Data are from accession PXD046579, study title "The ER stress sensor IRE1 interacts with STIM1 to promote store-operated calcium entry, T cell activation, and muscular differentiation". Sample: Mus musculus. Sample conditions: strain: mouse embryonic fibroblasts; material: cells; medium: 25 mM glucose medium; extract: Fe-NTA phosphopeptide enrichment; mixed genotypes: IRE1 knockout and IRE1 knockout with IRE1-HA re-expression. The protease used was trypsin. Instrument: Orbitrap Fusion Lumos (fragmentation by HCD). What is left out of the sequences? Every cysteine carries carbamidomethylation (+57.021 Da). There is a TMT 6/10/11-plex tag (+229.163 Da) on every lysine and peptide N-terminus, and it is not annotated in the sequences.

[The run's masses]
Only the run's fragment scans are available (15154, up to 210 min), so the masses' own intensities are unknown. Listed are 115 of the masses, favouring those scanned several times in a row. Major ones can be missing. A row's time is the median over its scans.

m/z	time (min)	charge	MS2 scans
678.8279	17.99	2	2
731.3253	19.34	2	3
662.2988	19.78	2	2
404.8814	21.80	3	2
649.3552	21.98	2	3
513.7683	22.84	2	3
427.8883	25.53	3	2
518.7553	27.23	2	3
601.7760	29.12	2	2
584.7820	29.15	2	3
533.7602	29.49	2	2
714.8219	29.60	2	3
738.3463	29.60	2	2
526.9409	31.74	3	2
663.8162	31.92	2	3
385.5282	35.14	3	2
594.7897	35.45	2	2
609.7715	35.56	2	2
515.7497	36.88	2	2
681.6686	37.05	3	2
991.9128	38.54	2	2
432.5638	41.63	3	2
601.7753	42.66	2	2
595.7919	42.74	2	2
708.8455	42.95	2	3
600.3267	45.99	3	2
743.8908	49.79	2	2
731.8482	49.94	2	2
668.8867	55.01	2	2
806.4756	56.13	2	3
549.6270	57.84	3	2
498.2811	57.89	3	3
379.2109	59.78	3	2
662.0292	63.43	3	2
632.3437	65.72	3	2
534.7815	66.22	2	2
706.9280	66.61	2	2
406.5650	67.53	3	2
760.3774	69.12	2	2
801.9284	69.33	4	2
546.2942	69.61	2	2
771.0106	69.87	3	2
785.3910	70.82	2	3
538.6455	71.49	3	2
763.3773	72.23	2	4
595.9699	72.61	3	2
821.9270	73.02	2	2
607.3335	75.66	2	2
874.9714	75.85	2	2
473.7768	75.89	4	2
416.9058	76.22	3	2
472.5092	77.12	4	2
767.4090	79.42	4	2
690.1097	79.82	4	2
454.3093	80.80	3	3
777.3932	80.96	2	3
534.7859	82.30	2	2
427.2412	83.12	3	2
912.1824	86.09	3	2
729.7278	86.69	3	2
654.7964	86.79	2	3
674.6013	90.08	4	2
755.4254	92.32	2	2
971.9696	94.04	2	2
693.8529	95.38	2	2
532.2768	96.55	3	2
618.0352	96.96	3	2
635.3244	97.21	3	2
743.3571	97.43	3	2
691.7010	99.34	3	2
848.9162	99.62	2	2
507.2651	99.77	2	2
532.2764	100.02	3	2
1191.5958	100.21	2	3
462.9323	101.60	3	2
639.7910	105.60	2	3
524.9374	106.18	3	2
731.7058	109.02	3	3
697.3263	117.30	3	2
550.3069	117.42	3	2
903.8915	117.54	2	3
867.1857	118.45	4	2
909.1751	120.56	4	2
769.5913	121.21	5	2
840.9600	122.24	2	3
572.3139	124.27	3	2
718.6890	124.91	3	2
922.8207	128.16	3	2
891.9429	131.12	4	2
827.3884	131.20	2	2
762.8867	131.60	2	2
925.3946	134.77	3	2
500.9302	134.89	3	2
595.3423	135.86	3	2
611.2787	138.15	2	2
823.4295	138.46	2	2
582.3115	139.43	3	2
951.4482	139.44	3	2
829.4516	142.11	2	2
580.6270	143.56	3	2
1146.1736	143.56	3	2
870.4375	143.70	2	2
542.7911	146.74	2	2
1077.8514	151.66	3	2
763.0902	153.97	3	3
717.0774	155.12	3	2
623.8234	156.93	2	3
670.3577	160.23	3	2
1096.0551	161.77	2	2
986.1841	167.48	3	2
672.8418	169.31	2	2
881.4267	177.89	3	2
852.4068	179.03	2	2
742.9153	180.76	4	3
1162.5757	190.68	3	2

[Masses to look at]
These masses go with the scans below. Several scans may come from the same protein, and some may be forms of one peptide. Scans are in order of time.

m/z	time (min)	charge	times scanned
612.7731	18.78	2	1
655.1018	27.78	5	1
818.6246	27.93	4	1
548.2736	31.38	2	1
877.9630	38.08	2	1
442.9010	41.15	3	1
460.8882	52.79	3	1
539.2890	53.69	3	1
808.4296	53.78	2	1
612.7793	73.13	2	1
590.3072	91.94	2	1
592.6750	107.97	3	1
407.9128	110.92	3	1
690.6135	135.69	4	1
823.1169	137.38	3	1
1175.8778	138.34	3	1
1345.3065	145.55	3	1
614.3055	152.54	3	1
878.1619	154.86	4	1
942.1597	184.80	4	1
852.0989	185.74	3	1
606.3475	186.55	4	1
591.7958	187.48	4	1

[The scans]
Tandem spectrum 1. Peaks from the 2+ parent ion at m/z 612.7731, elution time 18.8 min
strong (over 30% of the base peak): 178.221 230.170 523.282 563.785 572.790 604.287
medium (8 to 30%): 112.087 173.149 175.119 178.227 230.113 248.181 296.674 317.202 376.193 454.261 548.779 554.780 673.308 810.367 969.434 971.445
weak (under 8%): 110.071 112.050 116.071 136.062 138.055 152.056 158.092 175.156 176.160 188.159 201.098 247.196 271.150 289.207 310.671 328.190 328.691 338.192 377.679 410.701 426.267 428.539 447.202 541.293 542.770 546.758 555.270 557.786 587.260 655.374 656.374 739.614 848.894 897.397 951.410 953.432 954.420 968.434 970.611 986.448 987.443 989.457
Explained peaks: 175.119 y1, 376.193 y3, 604.287 y5, 317.202 b1, 454.261 b2, 158.092 y1-NH3, 271.150 y2-H2O, 587.260 y5-NH3, 673.308 y6-H3PO4, 810.367 y7-H3PO4, 523.282 b3-H3PO4, 310.671 b4-H3PO4++, 289.207 a1, 426.267 a2, 563.785 prec-H3PO4++, 110.071 immonium H, 112.087 immonium R-NH3, 230.170 whole tag
Peptide matches: {"SHS(ph)PMSNR": "99%"}

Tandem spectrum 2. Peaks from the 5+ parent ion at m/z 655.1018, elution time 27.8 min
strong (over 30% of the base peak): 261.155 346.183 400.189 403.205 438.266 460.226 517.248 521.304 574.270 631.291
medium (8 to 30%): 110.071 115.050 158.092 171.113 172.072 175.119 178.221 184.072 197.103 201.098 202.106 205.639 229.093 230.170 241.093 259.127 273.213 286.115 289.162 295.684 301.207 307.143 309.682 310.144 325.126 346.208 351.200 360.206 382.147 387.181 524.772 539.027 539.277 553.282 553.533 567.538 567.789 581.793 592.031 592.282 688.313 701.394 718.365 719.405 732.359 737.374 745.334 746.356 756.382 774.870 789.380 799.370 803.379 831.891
Explained peaks: 175.119 y1, 289.162 y3, 346.183 y4, 403.205 y5, 202.106 y5++, 460.226 y6, 517.248 y7, 259.127 y7++, 574.270 y8, 631.291 y9, 688.313 y10, 745.334 y11, 301.207 b1, 438.266 b2, 310.144 b3++, 158.092 y1-NH3, 521.304 b3-H3PO4, 261.155 b3-H3PO4++, 309.682 b4-H3PO4++, 719.405 b5-H3PO4, 799.370 b5-H2O, 360.206 b5-H3PO4++, 400.189 b5-H2O++, 273.213 a1, 115.050 int. GG, 171.113 int. GI, 172.072 int. GGG, 229.093 int. GGGG, 110.071 immonium H, 230.170 whole tag
Peptide matches: {"AHT(ph)PTPGIYMGRPTHSGGGGGGGGGGGGGGGGGGGR": "90%"}

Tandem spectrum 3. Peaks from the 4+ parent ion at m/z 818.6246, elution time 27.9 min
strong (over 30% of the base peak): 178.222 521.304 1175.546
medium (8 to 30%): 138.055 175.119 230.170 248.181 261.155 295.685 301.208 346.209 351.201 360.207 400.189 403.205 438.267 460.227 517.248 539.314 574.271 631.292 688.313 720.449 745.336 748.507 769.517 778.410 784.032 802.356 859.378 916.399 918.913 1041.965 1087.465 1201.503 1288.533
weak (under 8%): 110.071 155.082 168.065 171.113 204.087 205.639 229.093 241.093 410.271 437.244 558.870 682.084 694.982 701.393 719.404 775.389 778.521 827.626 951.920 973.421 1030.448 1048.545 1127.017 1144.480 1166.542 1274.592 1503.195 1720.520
Same neutral mass as scan 2, in a different charge state and at about the same time. A modification may sit on another residue here, which would move the fragments between the two sites. Recurring here: scan 2's y1, y5, y6, y7, y8, y9, y10 and y11.
Explained peaks: 175.119 y1, 403.205 y5, 460.227 y6, 517.248 y7, 574.271 y8, 631.292 y9, 688.313 y10, 745.336 y11, 802.356 y12, 859.378 y13, 916.399 y14, 973.421 y15, 1030.448 y16, 1087.465 y17, 1144.480 y18, 1201.503 y19, 918.913 y25++, 301.208 b1, 438.267 b2, 539.314 b3, 521.304 b3-H2O, 261.155 b3-H2O++, 719.404 b5-H3PO4, 360.207 b5-H3PO4++, 400.189 b5-H2O++, 437.244 b7-H3PO4++, 410.271 a2, 155.082 int. PG, 171.113 int. GI, 229.093 int. GGGG, 110.071 immonium H, 230.170 whole tag
Peptide matches: {"AHTPT(ph)PGIYMGRPTHSGGGGGGGGGGGGGGGGGGGR": "65%", "AHT(ph)PTPGIYMGRPTHSGGGGGGGGGGGGGGGGGGGR": "30%"}
The site of the modification is ambiguous.

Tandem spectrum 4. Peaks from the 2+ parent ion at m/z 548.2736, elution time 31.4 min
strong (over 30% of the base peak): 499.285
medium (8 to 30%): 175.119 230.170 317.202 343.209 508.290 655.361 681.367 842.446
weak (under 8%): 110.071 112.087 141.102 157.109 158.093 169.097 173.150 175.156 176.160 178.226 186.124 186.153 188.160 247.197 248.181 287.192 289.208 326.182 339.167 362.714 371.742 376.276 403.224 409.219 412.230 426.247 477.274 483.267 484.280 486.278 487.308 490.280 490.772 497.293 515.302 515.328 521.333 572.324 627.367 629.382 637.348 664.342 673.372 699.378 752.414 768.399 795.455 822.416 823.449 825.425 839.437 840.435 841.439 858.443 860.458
Explained peaks: 175.119 y1, 343.209 y3, 317.202 b1, 515.302 b3, 572.324 b4, 157.109 y1-H2O, 158.093 y1-NH3, 326.182 y3-NH3, 426.247 y4-H3PO4, 483.267 y5-H3PO4, 681.367 y7-H3PO4, 497.293 b3-H2O, 655.361 b5-H3PO4, 752.414 b6-H3PO4, 823.449 b7-H3PO4, 289.208 a1, 487.308 a3, 499.285 prec-H3PO4++, 141.102 int. PA-CO, 169.097 int. PA, 112.087 immonium R-NH3, 230.170 whole tag
Peptide matches: {"SPTGT(ph)PAR": "99%"}

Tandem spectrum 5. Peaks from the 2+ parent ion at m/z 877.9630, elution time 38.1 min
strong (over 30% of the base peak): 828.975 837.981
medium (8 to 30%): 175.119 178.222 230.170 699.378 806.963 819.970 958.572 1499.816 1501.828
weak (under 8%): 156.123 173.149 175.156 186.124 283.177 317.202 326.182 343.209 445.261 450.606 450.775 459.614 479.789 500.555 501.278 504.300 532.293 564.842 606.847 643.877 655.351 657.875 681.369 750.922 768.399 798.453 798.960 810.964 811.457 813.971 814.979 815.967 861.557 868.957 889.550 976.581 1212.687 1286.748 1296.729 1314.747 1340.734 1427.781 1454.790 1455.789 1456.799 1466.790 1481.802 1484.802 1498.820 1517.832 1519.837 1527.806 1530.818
Compared with scan 4, the neutral mass is about 659.38 Da heavier. The peaks in common include scan 4's b1, y1 and y3.
Explained peaks: 175.119 y1, 343.209 y3, 501.278 y5, 699.378 y7, 317.202 b1, 445.261 b2, 532.293 b3, 889.550 b4, 326.182 y3-NH3, 681.369 y7-H2O, 768.399 y8-H3PO4, 1212.687 y10-H3PO4, 606.847 y10-H3PO4++, 958.572 b5-H3PO4, 1314.747 b9-H3PO4, 657.875 b9-H3PO4++, 504.300 a3, 861.557 a4, 828.975 prec-H3PO4++, 868.957 prec-H2O++, 230.170 whole tag
Peptide matches: {"SQSKS(ph)PTGTPAR": "98%"}

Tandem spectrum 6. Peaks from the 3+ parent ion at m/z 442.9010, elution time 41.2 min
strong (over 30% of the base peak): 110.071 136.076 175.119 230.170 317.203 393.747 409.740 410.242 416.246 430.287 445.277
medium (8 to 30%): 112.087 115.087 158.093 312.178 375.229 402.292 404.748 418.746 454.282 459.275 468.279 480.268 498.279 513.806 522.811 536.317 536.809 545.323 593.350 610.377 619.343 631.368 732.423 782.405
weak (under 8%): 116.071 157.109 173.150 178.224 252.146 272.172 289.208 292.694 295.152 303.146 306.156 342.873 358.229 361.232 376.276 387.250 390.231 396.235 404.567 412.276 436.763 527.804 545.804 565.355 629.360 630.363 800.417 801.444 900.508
Explained peaks: 175.119 y1, 312.178 y2, 317.203 b1, 430.287 b2, 593.350 b3, 375.229 b4++, 157.109 y1-H2O, 158.093 y1-NH3, 295.152 y2-NH3, 480.268 y4-H3PO4, 412.276 b2-H2O, 732.423 b4-NH3, 409.740 b5-H3PO4++, 459.275 b6-H3PO4++, 527.804 b7-H3PO4++, 289.208 a1, 402.292 a2, 565.355 a3, 410.242 prec-H3PO4+++, 110.071 immonium H, 112.087 immonium R-NH3, 136.076 immonium Y, 230.170 whole tag
Peptide matches: {"SIYRS(ph)VHR": "99%"}

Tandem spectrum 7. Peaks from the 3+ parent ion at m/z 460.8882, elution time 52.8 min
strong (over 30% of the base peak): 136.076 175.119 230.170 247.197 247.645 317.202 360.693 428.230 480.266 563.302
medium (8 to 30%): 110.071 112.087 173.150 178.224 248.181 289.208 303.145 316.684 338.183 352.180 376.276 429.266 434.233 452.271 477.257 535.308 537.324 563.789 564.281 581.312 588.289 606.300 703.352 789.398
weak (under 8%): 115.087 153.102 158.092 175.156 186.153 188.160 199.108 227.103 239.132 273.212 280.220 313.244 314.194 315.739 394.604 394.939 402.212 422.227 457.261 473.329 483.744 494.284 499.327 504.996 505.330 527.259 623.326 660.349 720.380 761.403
Explained peaks: 175.119 y1, 494.284 y3, 247.645 y3++, 623.326 y4, 720.380 y5, 360.693 y5++, 317.202 b1, 480.266 b2, 158.092 y1-NH3, 314.194 y2-NH3, 477.257 y3-NH3, 239.132 y3-NH3++, 606.300 y4-NH3, 703.352 y5-NH3, 352.180 y5-NH3++, 402.212 y6-H3PO4++, 483.744 y7-H3PO4++, 563.302 b3-H3PO4, 660.349 b4-H3PO4, 789.398 b5-H3PO4, 289.208 a1, 452.271 a2, 428.230 prec-H3PO4+++, 199.108 int. PE-CO, 227.103 int. PE, 112.087 immonium R-NH3, 136.076 immonium Y, 230.170 whole tag
Peptide matches: {"SYT(ph)PEYRR": "99%"}

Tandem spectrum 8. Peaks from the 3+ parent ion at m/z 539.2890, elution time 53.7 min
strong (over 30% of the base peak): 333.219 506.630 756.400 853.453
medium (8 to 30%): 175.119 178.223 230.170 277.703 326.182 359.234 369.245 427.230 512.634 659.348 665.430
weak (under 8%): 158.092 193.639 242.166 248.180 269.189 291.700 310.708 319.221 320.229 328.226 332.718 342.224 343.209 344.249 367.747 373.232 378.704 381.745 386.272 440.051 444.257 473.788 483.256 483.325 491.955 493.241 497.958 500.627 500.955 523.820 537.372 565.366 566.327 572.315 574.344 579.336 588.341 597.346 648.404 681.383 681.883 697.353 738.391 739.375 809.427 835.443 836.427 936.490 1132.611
Explained peaks: 175.119 y1, 343.209 y3, 444.257 y4, 572.315 y5, 659.348 y6, 756.400 y7, 378.704 y7++, 853.453 y8, 427.230 y8++, 386.272 b1, 193.639 b1++, 483.325 b2, 242.166 b2++, 291.700 b3++, 158.092 y1-NH3, 326.182 y3-NH3, 738.391 y7-H2O, 739.375 y7-NH3, 835.443 y8-H2O, 836.427 y8-NH3, 936.490 y9-H3PO4, 1132.611 y11-H3PO4, 565.366 b3-NH3, 665.430 b4-H3PO4, 333.219 b4-H3PO4++, 381.745 b5-H3PO4++, 473.788 b7-H3PO4++, 588.341 b9-H3PO4++, 506.630 prec-H3PO4+++, 230.170 whole tag
Peptide matches: {"RPVT(ph)PPSQTPAR": "99%"}

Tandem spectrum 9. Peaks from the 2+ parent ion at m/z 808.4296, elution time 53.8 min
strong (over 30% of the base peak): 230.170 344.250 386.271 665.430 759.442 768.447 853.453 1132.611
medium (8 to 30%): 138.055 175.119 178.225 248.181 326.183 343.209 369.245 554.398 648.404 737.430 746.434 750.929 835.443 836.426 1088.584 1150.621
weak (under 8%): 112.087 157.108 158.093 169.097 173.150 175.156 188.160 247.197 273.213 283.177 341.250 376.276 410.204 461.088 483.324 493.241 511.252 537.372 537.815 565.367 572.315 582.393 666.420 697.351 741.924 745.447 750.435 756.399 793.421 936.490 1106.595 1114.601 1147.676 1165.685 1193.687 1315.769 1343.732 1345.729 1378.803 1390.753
Same neutral mass as scan 8, in a different charge state and at about the same time. Shared peaks include that scan's b1, b2, y1, y3, y5, y7 and y8.
Explained peaks: 175.119 y1, 343.209 y3, 572.315 y5, 756.399 y7, 853.453 y8, 386.271 b1, 483.324 b2, 582.393 b3, 157.108 y1-H2O, 158.093 y1-NH3, 326.183 y3-NH3, 835.443 y8-H2O, 836.426 y8-NH3, 936.490 y9-H3PO4, 1132.611 y11-H3PO4, 565.367 b3-NH3, 665.430 b4-H3PO4, 537.815 b8-H3PO4++, 554.398 a3, 759.442 prec-H3PO4++, 169.097 int. PA, 410.204 int. PPSQ, 511.252 int. PPSQT, 112.087 immonium R-NH3, 230.170 whole tag
Peptide matches: {"RPVT(ph)PPSQTPAR": "99%"}

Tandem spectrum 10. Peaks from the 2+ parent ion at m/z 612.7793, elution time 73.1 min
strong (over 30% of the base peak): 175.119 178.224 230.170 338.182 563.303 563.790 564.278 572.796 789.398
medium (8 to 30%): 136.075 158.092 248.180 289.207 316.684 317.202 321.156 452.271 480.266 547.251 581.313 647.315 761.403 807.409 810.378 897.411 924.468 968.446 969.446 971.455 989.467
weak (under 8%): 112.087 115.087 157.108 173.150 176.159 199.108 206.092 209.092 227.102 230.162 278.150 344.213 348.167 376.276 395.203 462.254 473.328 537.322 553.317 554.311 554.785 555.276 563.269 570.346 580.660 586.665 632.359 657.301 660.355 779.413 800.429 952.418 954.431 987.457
Relative to scan 7, the neutral mass is about 156.10 Da lighter. Shared peaks include scan 7's b1, b2 and y1. Moved by the same mass: scan 7's y3 to 338.182 (y2 here), y5 to 564.278 (y4 here).
Explained peaks: 175.119 y1, 338.182 y2, 564.278 y4, 317.202 b1, 480.266 b2, 157.108 y1-H2O, 158.092 y1-NH3, 321.156 y2-NH3, 547.251 y4-NH3, 647.315 y5-H3PO4, 810.378 y6-H3PO4, 462.254 b2-H2O, 563.303 b3-H3PO4, 660.355 b4-H3PO4, 789.398 b5-H3PO4, 289.207 a1, 452.271 a2, 563.790 prec-H3PO4++, 199.108 int. PE-CO, 209.092 int. PE-H2O, 227.102 int. PE, 112.087 immonium R-NH3, 136.075 immonium Y, 230.170 whole tag
Peptide matches: {"SYT(ph)PEYR": "99%"}

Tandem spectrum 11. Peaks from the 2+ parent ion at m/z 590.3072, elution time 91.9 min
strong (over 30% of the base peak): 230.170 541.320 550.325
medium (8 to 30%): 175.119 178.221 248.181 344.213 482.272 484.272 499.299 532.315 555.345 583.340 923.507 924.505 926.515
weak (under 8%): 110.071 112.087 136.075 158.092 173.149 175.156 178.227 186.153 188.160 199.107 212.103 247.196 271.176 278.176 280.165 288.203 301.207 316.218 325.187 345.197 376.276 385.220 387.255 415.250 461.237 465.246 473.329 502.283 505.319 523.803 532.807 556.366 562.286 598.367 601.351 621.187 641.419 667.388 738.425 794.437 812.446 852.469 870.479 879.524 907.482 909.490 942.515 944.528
Explained peaks: 175.119 y1, 288.203 y2, 499.299 y4, 598.367 y5, 344.213 b1, 415.250 b2, 158.092 y1-NH3, 271.176 y2-NH3, 385.220 y3-NH3, 482.272 y4-NH3, 667.388 y6-H3PO4, 738.425 y7-H3PO4, 484.272 b3-H3PO4, 583.340 b4-H3PO4, 794.437 b6-H3PO4, 316.218 a1, 387.255 a2, 541.320 prec-H3PO4++, 212.103 int. PN, 325.187 int. PNL, 112.087 immonium R-NH3, 230.170 whole tag
Peptide matches: {"NAS(ph)VPNLR": "99%"}

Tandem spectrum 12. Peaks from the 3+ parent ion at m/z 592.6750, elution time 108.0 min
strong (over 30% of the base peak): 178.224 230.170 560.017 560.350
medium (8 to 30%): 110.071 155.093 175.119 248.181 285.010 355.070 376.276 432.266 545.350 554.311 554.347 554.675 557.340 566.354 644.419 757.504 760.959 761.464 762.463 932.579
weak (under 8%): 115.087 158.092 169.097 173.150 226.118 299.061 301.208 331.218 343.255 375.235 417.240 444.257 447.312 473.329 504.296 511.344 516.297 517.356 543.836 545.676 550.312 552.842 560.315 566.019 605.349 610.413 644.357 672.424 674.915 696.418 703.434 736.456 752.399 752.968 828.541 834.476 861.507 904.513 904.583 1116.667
Explained peaks: 175.119 y1, 375.235 y3, 331.218 b1, 432.266 b2, 545.350 b3, 644.419 b4, 757.504 b5, 828.541 b6, 158.092 y1-NH3, 444.257 y4-H3PO4, 557.340 y5-H3PO4, 552.842 b8-NH3++, 517.356 a3, 560.017 prec-H3PO4+++, 110.071 immonium H, 230.170 whole tag, 560.350 prec-H3PO4+++ 13C
Peptide matches: {"TTIVIAHRLS(ph)TVR": "95%"}

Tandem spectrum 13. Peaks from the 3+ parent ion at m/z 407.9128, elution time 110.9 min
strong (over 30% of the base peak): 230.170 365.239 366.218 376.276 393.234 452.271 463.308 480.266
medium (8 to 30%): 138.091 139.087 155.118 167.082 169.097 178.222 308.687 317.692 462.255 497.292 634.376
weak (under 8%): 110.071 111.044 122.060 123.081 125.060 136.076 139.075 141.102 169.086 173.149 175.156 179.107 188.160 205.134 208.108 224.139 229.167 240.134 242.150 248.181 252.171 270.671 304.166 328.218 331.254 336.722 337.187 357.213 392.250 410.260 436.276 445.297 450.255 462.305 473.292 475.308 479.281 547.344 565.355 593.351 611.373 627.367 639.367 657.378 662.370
Explained peaks: 376.276 y1, 463.308 y2, 462.255 b2, 662.370 b4, 445.297 y2-H2O, 547.344 a3, 634.376 a4, 230.170 whole tag
Peptide matches: {"MTLSPSK": "35%", "other": "65%"}

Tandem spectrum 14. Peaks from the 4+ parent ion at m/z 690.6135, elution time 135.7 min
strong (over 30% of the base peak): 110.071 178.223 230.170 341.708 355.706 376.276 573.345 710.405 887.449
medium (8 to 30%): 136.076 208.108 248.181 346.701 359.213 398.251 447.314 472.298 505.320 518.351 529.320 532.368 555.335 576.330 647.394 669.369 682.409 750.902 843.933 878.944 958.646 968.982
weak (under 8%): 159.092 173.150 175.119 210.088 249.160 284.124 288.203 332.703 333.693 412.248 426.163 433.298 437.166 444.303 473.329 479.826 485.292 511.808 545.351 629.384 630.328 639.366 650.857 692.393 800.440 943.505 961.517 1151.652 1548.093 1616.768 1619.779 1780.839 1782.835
Explained peaks: 376.276 y1, 505.320 y2, 511.808 y4++, 1151.652 y5, 576.330 y5++, 669.369 y6++, 750.902 y7++, 843.933 y9++, 887.449 y10++, 968.982 y11++, 359.213 b1, 472.298 b2, 573.345 b3, 710.405 b4, 355.706 b4++, 412.248 b5++, 630.328 b9++, 878.944 y10-NH3++, 555.335 b3-H2O, 692.393 b4-H2O, 346.701 b4-H2O++, 444.303 a2, 545.351 a3, 682.409 a4, 437.166 int. YSGE, 110.071 immonium H, 136.076 immonium Y, 159.092 immonium W, 230.170 whole tag
Peptide matches: {"ELTHIYSGEYWECKEK": "99%"}

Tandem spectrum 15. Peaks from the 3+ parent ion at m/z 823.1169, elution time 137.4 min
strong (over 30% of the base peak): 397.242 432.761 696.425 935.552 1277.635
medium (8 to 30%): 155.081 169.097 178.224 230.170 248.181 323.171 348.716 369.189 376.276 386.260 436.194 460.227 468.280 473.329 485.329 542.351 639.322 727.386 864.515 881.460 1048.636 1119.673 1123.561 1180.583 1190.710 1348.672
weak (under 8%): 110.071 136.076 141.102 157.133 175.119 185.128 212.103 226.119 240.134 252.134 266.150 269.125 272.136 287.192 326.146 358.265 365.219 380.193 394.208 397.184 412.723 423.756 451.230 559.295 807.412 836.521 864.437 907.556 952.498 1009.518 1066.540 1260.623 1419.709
Explained peaks: 175.119 y1, 460.227 y6, 559.295 y7, 727.386 y9, 412.723 y10++, 881.460 y11, 952.498 y12, 1009.518 y13, 1066.540 y14, 1123.561 y15, 1180.583 y16, 1277.635 y17, 639.322 y17++, 1348.672 y18, 1419.709 y19, 287.192 b1, 386.260 b2, 485.329 b3, 542.351 b4, 696.425 b6, 864.515 b8, 935.552 b9, 1048.636 b10, 1119.673 b11, 1190.710 b12, 272.136 y3-NH3, 807.412 y10-NH3, 864.437 y11-NH3, 358.265 a2, 836.521 a8, 907.556 a9, 141.102 int. PA-CO, 155.081 int. GP, 157.133 int. AI-CO, 169.097 int. PA, 185.128 int. AI, 212.103 int. GPG, 226.119 int. GPA, 240.134 int. PAA, 252.134 int. PGP, 266.150 int. PPA, 269.125 int. PGGG, 323.171 int. PGPA, 326.146 int. PGGGG, 365.219 int. PPAV, 394.208 int. PGPAA, 397.184 int. PGGGGA, 230.170 whole tag
Peptide matches: {"GVVGPGPAAIAAPGGGGAGPPAVGGGGGR": "99%"}

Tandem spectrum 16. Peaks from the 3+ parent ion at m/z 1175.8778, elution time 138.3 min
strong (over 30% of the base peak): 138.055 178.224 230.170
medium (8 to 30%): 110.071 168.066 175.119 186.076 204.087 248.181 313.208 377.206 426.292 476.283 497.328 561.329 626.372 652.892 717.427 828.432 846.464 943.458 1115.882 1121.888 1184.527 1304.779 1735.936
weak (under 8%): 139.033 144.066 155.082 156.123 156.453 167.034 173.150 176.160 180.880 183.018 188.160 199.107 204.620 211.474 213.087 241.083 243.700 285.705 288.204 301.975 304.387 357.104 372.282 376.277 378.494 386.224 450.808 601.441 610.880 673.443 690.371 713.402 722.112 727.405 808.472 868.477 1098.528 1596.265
Explained peaks: 175.119 y1, 288.204 y2, 476.283 y4, 717.427 y6, 846.464 y7, 1304.779 y9, 652.892 y9++, 1735.936 y13, 868.477 y13++, 377.206 b1, 561.329 b3, 690.371 b4, 426.292 b2-CH4SO, 497.328 b3-CH4SO, 626.372 b4-CH4SO, 230.170 whole tag
Peptide matches: {"M(ox)LAES(ph)DDSGDEESVSQTDKTELQSTLR": "75%", "M(ox)LAESDDS(ph)GDEESVSQTDKTELQSTLR": "10%", "other": "15%"}
The site of the modification is ambiguous.

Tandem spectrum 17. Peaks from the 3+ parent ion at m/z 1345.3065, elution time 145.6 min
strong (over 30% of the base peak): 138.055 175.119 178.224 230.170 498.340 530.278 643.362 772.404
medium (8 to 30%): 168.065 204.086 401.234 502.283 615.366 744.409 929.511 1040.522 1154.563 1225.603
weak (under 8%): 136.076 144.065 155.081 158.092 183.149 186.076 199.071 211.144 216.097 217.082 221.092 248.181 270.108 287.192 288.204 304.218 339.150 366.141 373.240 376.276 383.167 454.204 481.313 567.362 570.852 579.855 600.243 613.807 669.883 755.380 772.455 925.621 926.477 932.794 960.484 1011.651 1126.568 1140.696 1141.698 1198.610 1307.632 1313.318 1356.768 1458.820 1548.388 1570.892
Explained peaks: 175.119 y1, 288.204 y2, 498.340 y4, 287.192 b1, 401.234 b2, 530.278 b3, 643.362 b4, 772.404 b5, 926.477 b7, 1040.522 b8, 1154.563 b9, 1225.603 b10, 158.092 y1-NH3, 481.313 y4-NH3, 567.362 y5-H3PO4, 1011.651 y7-H3PO4, 1140.696 y8-H3PO4, 570.852 y8-H3PO4++, 1356.768 y10-H3PO4, 1570.892 y12-H3PO4, 929.511 y15-H3PO4++, 755.380 b5-NH3, 373.240 a2, 502.283 a3, 615.366 a4, 744.409 a5, 1126.568 a9, 155.081 int. PG, 183.149 int. PL-CO, 199.071 int. DT-H2O, 211.144 int. PL, 216.097 int. SQ, 217.082 int. DT, 221.092 int. YG, 383.167 int. PGNN, 454.204 int. PGNNA, 136.076 immonium Y, 230.170 whole tag, 1141.698 y8-H3PO4 13C
Peptide matches: {"GNEIEPGNNAYGSQSDTDASELTSEESKS(ph)PLIR": "95%"}

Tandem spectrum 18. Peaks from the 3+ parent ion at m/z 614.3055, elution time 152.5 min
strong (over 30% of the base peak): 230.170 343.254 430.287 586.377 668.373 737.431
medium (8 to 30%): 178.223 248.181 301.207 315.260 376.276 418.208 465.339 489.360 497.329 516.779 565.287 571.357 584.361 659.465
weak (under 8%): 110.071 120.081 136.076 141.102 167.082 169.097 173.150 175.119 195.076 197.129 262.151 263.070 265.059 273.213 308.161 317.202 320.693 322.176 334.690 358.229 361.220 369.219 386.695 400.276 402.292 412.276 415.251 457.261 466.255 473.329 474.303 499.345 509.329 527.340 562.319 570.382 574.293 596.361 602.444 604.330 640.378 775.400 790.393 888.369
Explained peaks: 376.276 y1, 489.360 y2, 602.444 y3, 659.465 y4, 301.207 b1, 888.369 b6, 457.261 b3-H3PO4, 604.330 b4-H3PO4, 790.393 b6-H3PO4, 273.213 a1, 120.081 immonium F, 230.170 whole tag
Peptide matches: {"ASS(ph)FADM(ox)M(ox)GILK": "55%", "AS(ph)SFADM(ox)M(ox)GILK": "30%"}
The site of the modification is ambiguous.

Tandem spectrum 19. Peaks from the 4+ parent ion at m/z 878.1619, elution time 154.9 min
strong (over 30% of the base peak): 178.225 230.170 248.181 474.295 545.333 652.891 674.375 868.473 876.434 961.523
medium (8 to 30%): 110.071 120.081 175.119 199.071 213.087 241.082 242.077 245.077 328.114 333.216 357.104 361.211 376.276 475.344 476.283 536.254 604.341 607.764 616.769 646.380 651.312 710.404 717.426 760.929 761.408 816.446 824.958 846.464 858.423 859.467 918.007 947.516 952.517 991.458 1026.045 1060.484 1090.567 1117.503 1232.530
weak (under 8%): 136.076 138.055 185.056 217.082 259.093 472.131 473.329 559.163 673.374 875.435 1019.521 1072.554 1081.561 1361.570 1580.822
Explained peaks: 175.119 y1, 476.283 y4, 604.341 y5, 717.426 y6, 846.464 y7, 947.516 y8, 652.891 y9++, 710.404 y10++, 760.929 y11++, 824.958 y12++, 868.473 y13++, 918.007 y14++, 961.523 y15++, 1026.045 y16++, 1090.567 y17++, 361.211 b1, 474.295 b2, 545.333 b3, 674.375 b4, 761.408 b5, 876.434 b6, 991.458 b7, 816.446 y12-NH3++, 859.467 y13-H2O++, 952.517 y15-H2O++, 1081.561 y17-H2O++, 858.423 b6-H2O, 1060.484 b8-H3PO4, 1117.503 b9-H3PO4, 1232.530 b10-H3PO4, 1361.570 b11-H3PO4, 333.216 a1, 646.380 a4, 199.071 int. ES-H2O, 217.082 int. ES, 241.082 int. EE-H2O, 245.077 int. DE, 259.093 int. EE, 230.170 whole tag
Peptide matches: {"MLAESDDS(ph)GDEESVSQTDKTELQSTLR": "99%"}

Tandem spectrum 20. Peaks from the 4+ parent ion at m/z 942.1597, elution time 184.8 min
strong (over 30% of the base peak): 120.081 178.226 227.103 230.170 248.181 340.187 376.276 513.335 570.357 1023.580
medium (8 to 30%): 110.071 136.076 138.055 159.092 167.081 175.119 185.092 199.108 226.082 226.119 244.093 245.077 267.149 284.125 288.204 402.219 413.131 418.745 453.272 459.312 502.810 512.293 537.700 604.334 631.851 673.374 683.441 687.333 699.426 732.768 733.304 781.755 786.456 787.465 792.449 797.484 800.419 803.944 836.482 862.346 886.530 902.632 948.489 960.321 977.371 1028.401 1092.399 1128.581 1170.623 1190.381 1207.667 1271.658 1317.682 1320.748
Explained peaks: 376.276 y1, 513.335 y2, 570.357 y3, 683.441 y4, 797.484 y5, 1023.580 y7, 512.293 y7++, 1170.623 y8, 1271.658 y9, 402.219 b2, 960.321 b6, 1190.381 b8, 1207.667 y9-CH4SO, 1320.748 y10-CH4SO, 733.304 b5-H3PO4, 862.346 b6-H3PO4, 977.371 b7-H3PO4, 1092.399 b8-H3PO4, 284.125 int. DAP, 340.187 int. PEI, 453.272 int. PEII, 110.071 immonium H, 120.081 immonium F, 230.170 whole tag
Peptide matches: {"GDM(ox)S(ph)DEDDENEFFDAPEIITM(ox)PENLGHK": "90%"}

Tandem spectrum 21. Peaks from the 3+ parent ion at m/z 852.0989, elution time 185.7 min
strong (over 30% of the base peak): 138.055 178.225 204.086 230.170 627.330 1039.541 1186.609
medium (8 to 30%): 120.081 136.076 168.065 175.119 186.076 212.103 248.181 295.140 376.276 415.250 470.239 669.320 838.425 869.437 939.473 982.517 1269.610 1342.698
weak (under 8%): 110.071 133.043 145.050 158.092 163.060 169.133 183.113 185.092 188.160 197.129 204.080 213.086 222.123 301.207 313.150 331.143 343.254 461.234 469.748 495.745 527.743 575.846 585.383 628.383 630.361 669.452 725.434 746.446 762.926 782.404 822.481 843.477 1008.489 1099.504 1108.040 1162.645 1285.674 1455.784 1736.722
Explained peaks: 175.119 y1, 669.320 y5, 782.404 y6, 869.437 y7, 982.517 y8, 1039.541 y9, 1186.609 y10, 1285.674 y11, 1342.698 y12, 1455.784 y13, 301.207 b1, 415.250 b2, 627.330 b4, 838.425 b6, 939.473 b7, 1099.504 b8, 1269.610 b10, 158.092 y1-NH3, 185.092 int. PD-CO, 212.103 int. NP, 213.086 int. PD, 295.140 int. PNT-H2O, 313.150 int. PNT, 331.143 int. CLG, 120.081 immonium F, 133.043 immonium C(cam), 136.076 immonium Y, 230.170 whole tag
Peptide matches: {"ANPDPNTCLGVFGLSLYTTER": "99%"}

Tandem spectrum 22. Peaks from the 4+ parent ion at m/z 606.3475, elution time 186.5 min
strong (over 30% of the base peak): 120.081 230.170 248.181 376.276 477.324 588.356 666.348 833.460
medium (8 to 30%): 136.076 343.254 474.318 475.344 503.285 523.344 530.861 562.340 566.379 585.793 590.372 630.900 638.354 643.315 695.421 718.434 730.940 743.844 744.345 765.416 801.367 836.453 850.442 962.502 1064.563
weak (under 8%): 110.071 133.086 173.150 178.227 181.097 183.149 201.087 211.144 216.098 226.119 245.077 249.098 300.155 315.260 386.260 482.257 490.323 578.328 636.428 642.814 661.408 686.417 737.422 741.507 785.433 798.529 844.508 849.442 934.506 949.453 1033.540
Explained peaks: 376.276 y1, 475.344 y2, 590.372 y3, 474.318 y4++, 530.861 y5++, 566.379 y6++, 630.900 y7++, 695.421 y8++, 730.940 y9++, 343.254 b1, 490.323 b2, 718.434 b4, 833.460 b5, 962.502 b6, 1033.540 b7, 686.417 y8-H2O++, 315.260 a1, 934.506 a6, 120.081 immonium F, 230.170 whole tag
Peptide matches: {"IFDIDEAEEAIKDVK": "99%"}

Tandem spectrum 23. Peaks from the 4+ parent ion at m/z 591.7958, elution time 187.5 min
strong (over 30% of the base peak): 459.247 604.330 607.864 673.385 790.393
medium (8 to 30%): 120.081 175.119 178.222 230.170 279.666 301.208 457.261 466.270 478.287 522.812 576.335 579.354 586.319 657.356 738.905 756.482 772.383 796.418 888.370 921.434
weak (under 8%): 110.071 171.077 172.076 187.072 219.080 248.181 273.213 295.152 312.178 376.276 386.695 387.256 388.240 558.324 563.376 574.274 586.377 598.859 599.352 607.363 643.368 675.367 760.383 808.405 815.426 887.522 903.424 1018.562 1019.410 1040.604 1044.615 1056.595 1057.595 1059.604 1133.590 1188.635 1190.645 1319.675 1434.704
Explained peaks: 175.119 y1, 312.178 y2, 459.247 y3, 574.274 y4, 466.270 y5++, 1044.615 y6, 522.812 y6++, 579.354 y7++, 607.864 y8++, 673.385 y9++, 738.905 y10++, 796.418 y11++, 301.208 b1, 388.240 b2, 888.370 b6, 1019.410 b7, 295.152 y2-NH3, 598.859 y8-H2O++, 599.352 y8-NH3++, 457.261 b3-H3PO4, 604.330 b4-H3PO4, 675.367 b5-H3PO4, 790.393 b6-H3PO4, 921.434 b7-H3PO4, 273.213 a1, 187.072 int. AD, 586.377 int. LKD, 110.071 immonium H, 120.081 immonium F, 230.170 whole tag
Peptide matches: {"ASS(ph)FADMMGILKDFHR": "95%"}

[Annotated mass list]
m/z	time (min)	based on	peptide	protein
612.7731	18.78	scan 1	SHS(ph)PMSNR	Tra2a
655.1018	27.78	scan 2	AHT(ph)PTPGIYMGRPTHSGGGGGGGGGGGGGGGGGGGR	Tra2a
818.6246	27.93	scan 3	AHTPT(ph)PGIYMGRPTHSGGGGGGGGGGGGGGGGGGGR (site uncertain)	Tra2a
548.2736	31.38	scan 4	SPTGT(ph)PAR	Tra2a
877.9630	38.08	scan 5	SQSKS(ph)PTGTPAR	Tra2a
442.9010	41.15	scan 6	SIYRS(ph)VHR	Abcb1b
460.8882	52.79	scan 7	SYT(ph)PEYRR	Tra2a
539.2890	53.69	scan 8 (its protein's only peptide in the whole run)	RPVT(ph)PPSQTPAR	Tssc4 (rests on one peptide)
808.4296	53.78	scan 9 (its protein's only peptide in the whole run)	RPVT(ph)PPSQTPAR	Tssc4 (rests on one peptide)
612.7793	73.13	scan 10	SYT(ph)PEYR	Tra2a
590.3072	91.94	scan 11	NAS(ph)VPNLR	Mtfr1l
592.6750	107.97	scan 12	TTIVIAHRLS(ph)TVR	Abcb1b (or a close relative)
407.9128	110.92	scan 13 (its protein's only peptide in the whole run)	MTLSPSK (only a guess)	Ceacam5 (or a close relative), if the peptide is right (rests on one peptide)
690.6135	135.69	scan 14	ELTHIYSGEYWECKEK	Osbp
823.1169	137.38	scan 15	GVVGPGPAAIAAPGGGGAGPPAVGGGGGR	Osbp
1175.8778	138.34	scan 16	M(ox)LAES(ph)DDSGDEESVSQTDKTELQSTLR (site uncertain)	Osbp
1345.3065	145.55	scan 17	GNEIEPGNNAYGSQSDTDASELTSEESKS(ph)PLIR	Abcb1b
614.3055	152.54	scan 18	ASS(ph)FADM(ox)M(ox)GILK (site uncertain)	Mtfr1l
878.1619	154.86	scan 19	MLAESDDS(ph)GDEESVSQTDKTELQSTLR	Osbp
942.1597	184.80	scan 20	GDM(ox)S(ph)DEDDENEFFDAPEIITM(ox)PENLGHK	Osbp
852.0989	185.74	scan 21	ANPDPNTCLGVFGLSLYTTER	Tra2a
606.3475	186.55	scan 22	IFDIDEAEEAIKDVK	Eif2s2
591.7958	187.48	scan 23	ASS(ph)FADMMGILKDFHR	Mtfr1l

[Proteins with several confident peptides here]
- Scans 1, 2, 3, 4, 5, 7, 10 and 21: 7 peptides of Transformer-2 protein homolog alpha (Tra2a, Q6PFR5). These scans cover residues 16-27, 84-91, 96-103, 111-131 and 198-233 of its 281 residues.
- Scans 6, 12 and 17: 3 peptides of ATP-dependent translocase ABCB1 (Abcb1b, P06795). These scans cover residues 580-592, 631-663 and 665-672 of its 1276 residues. 1 of the peptides could also come from a close relative.
- Scans 11, 18 and 23: 3 peptides of Mitochondrial fission regulator 1-like (Mtfr1l, Q9CWE0). These scans cover residues 98-105 and 233-248 of its 289 residues.
- Scans 14, 15, 16, 19 and 20: 4 peptides of Oxysterol-binding protein 1 (Osbp, Q3B7Z2). These scans cover residues 8-36, 184-210, 346-373 and 780-795 of its 805 residues.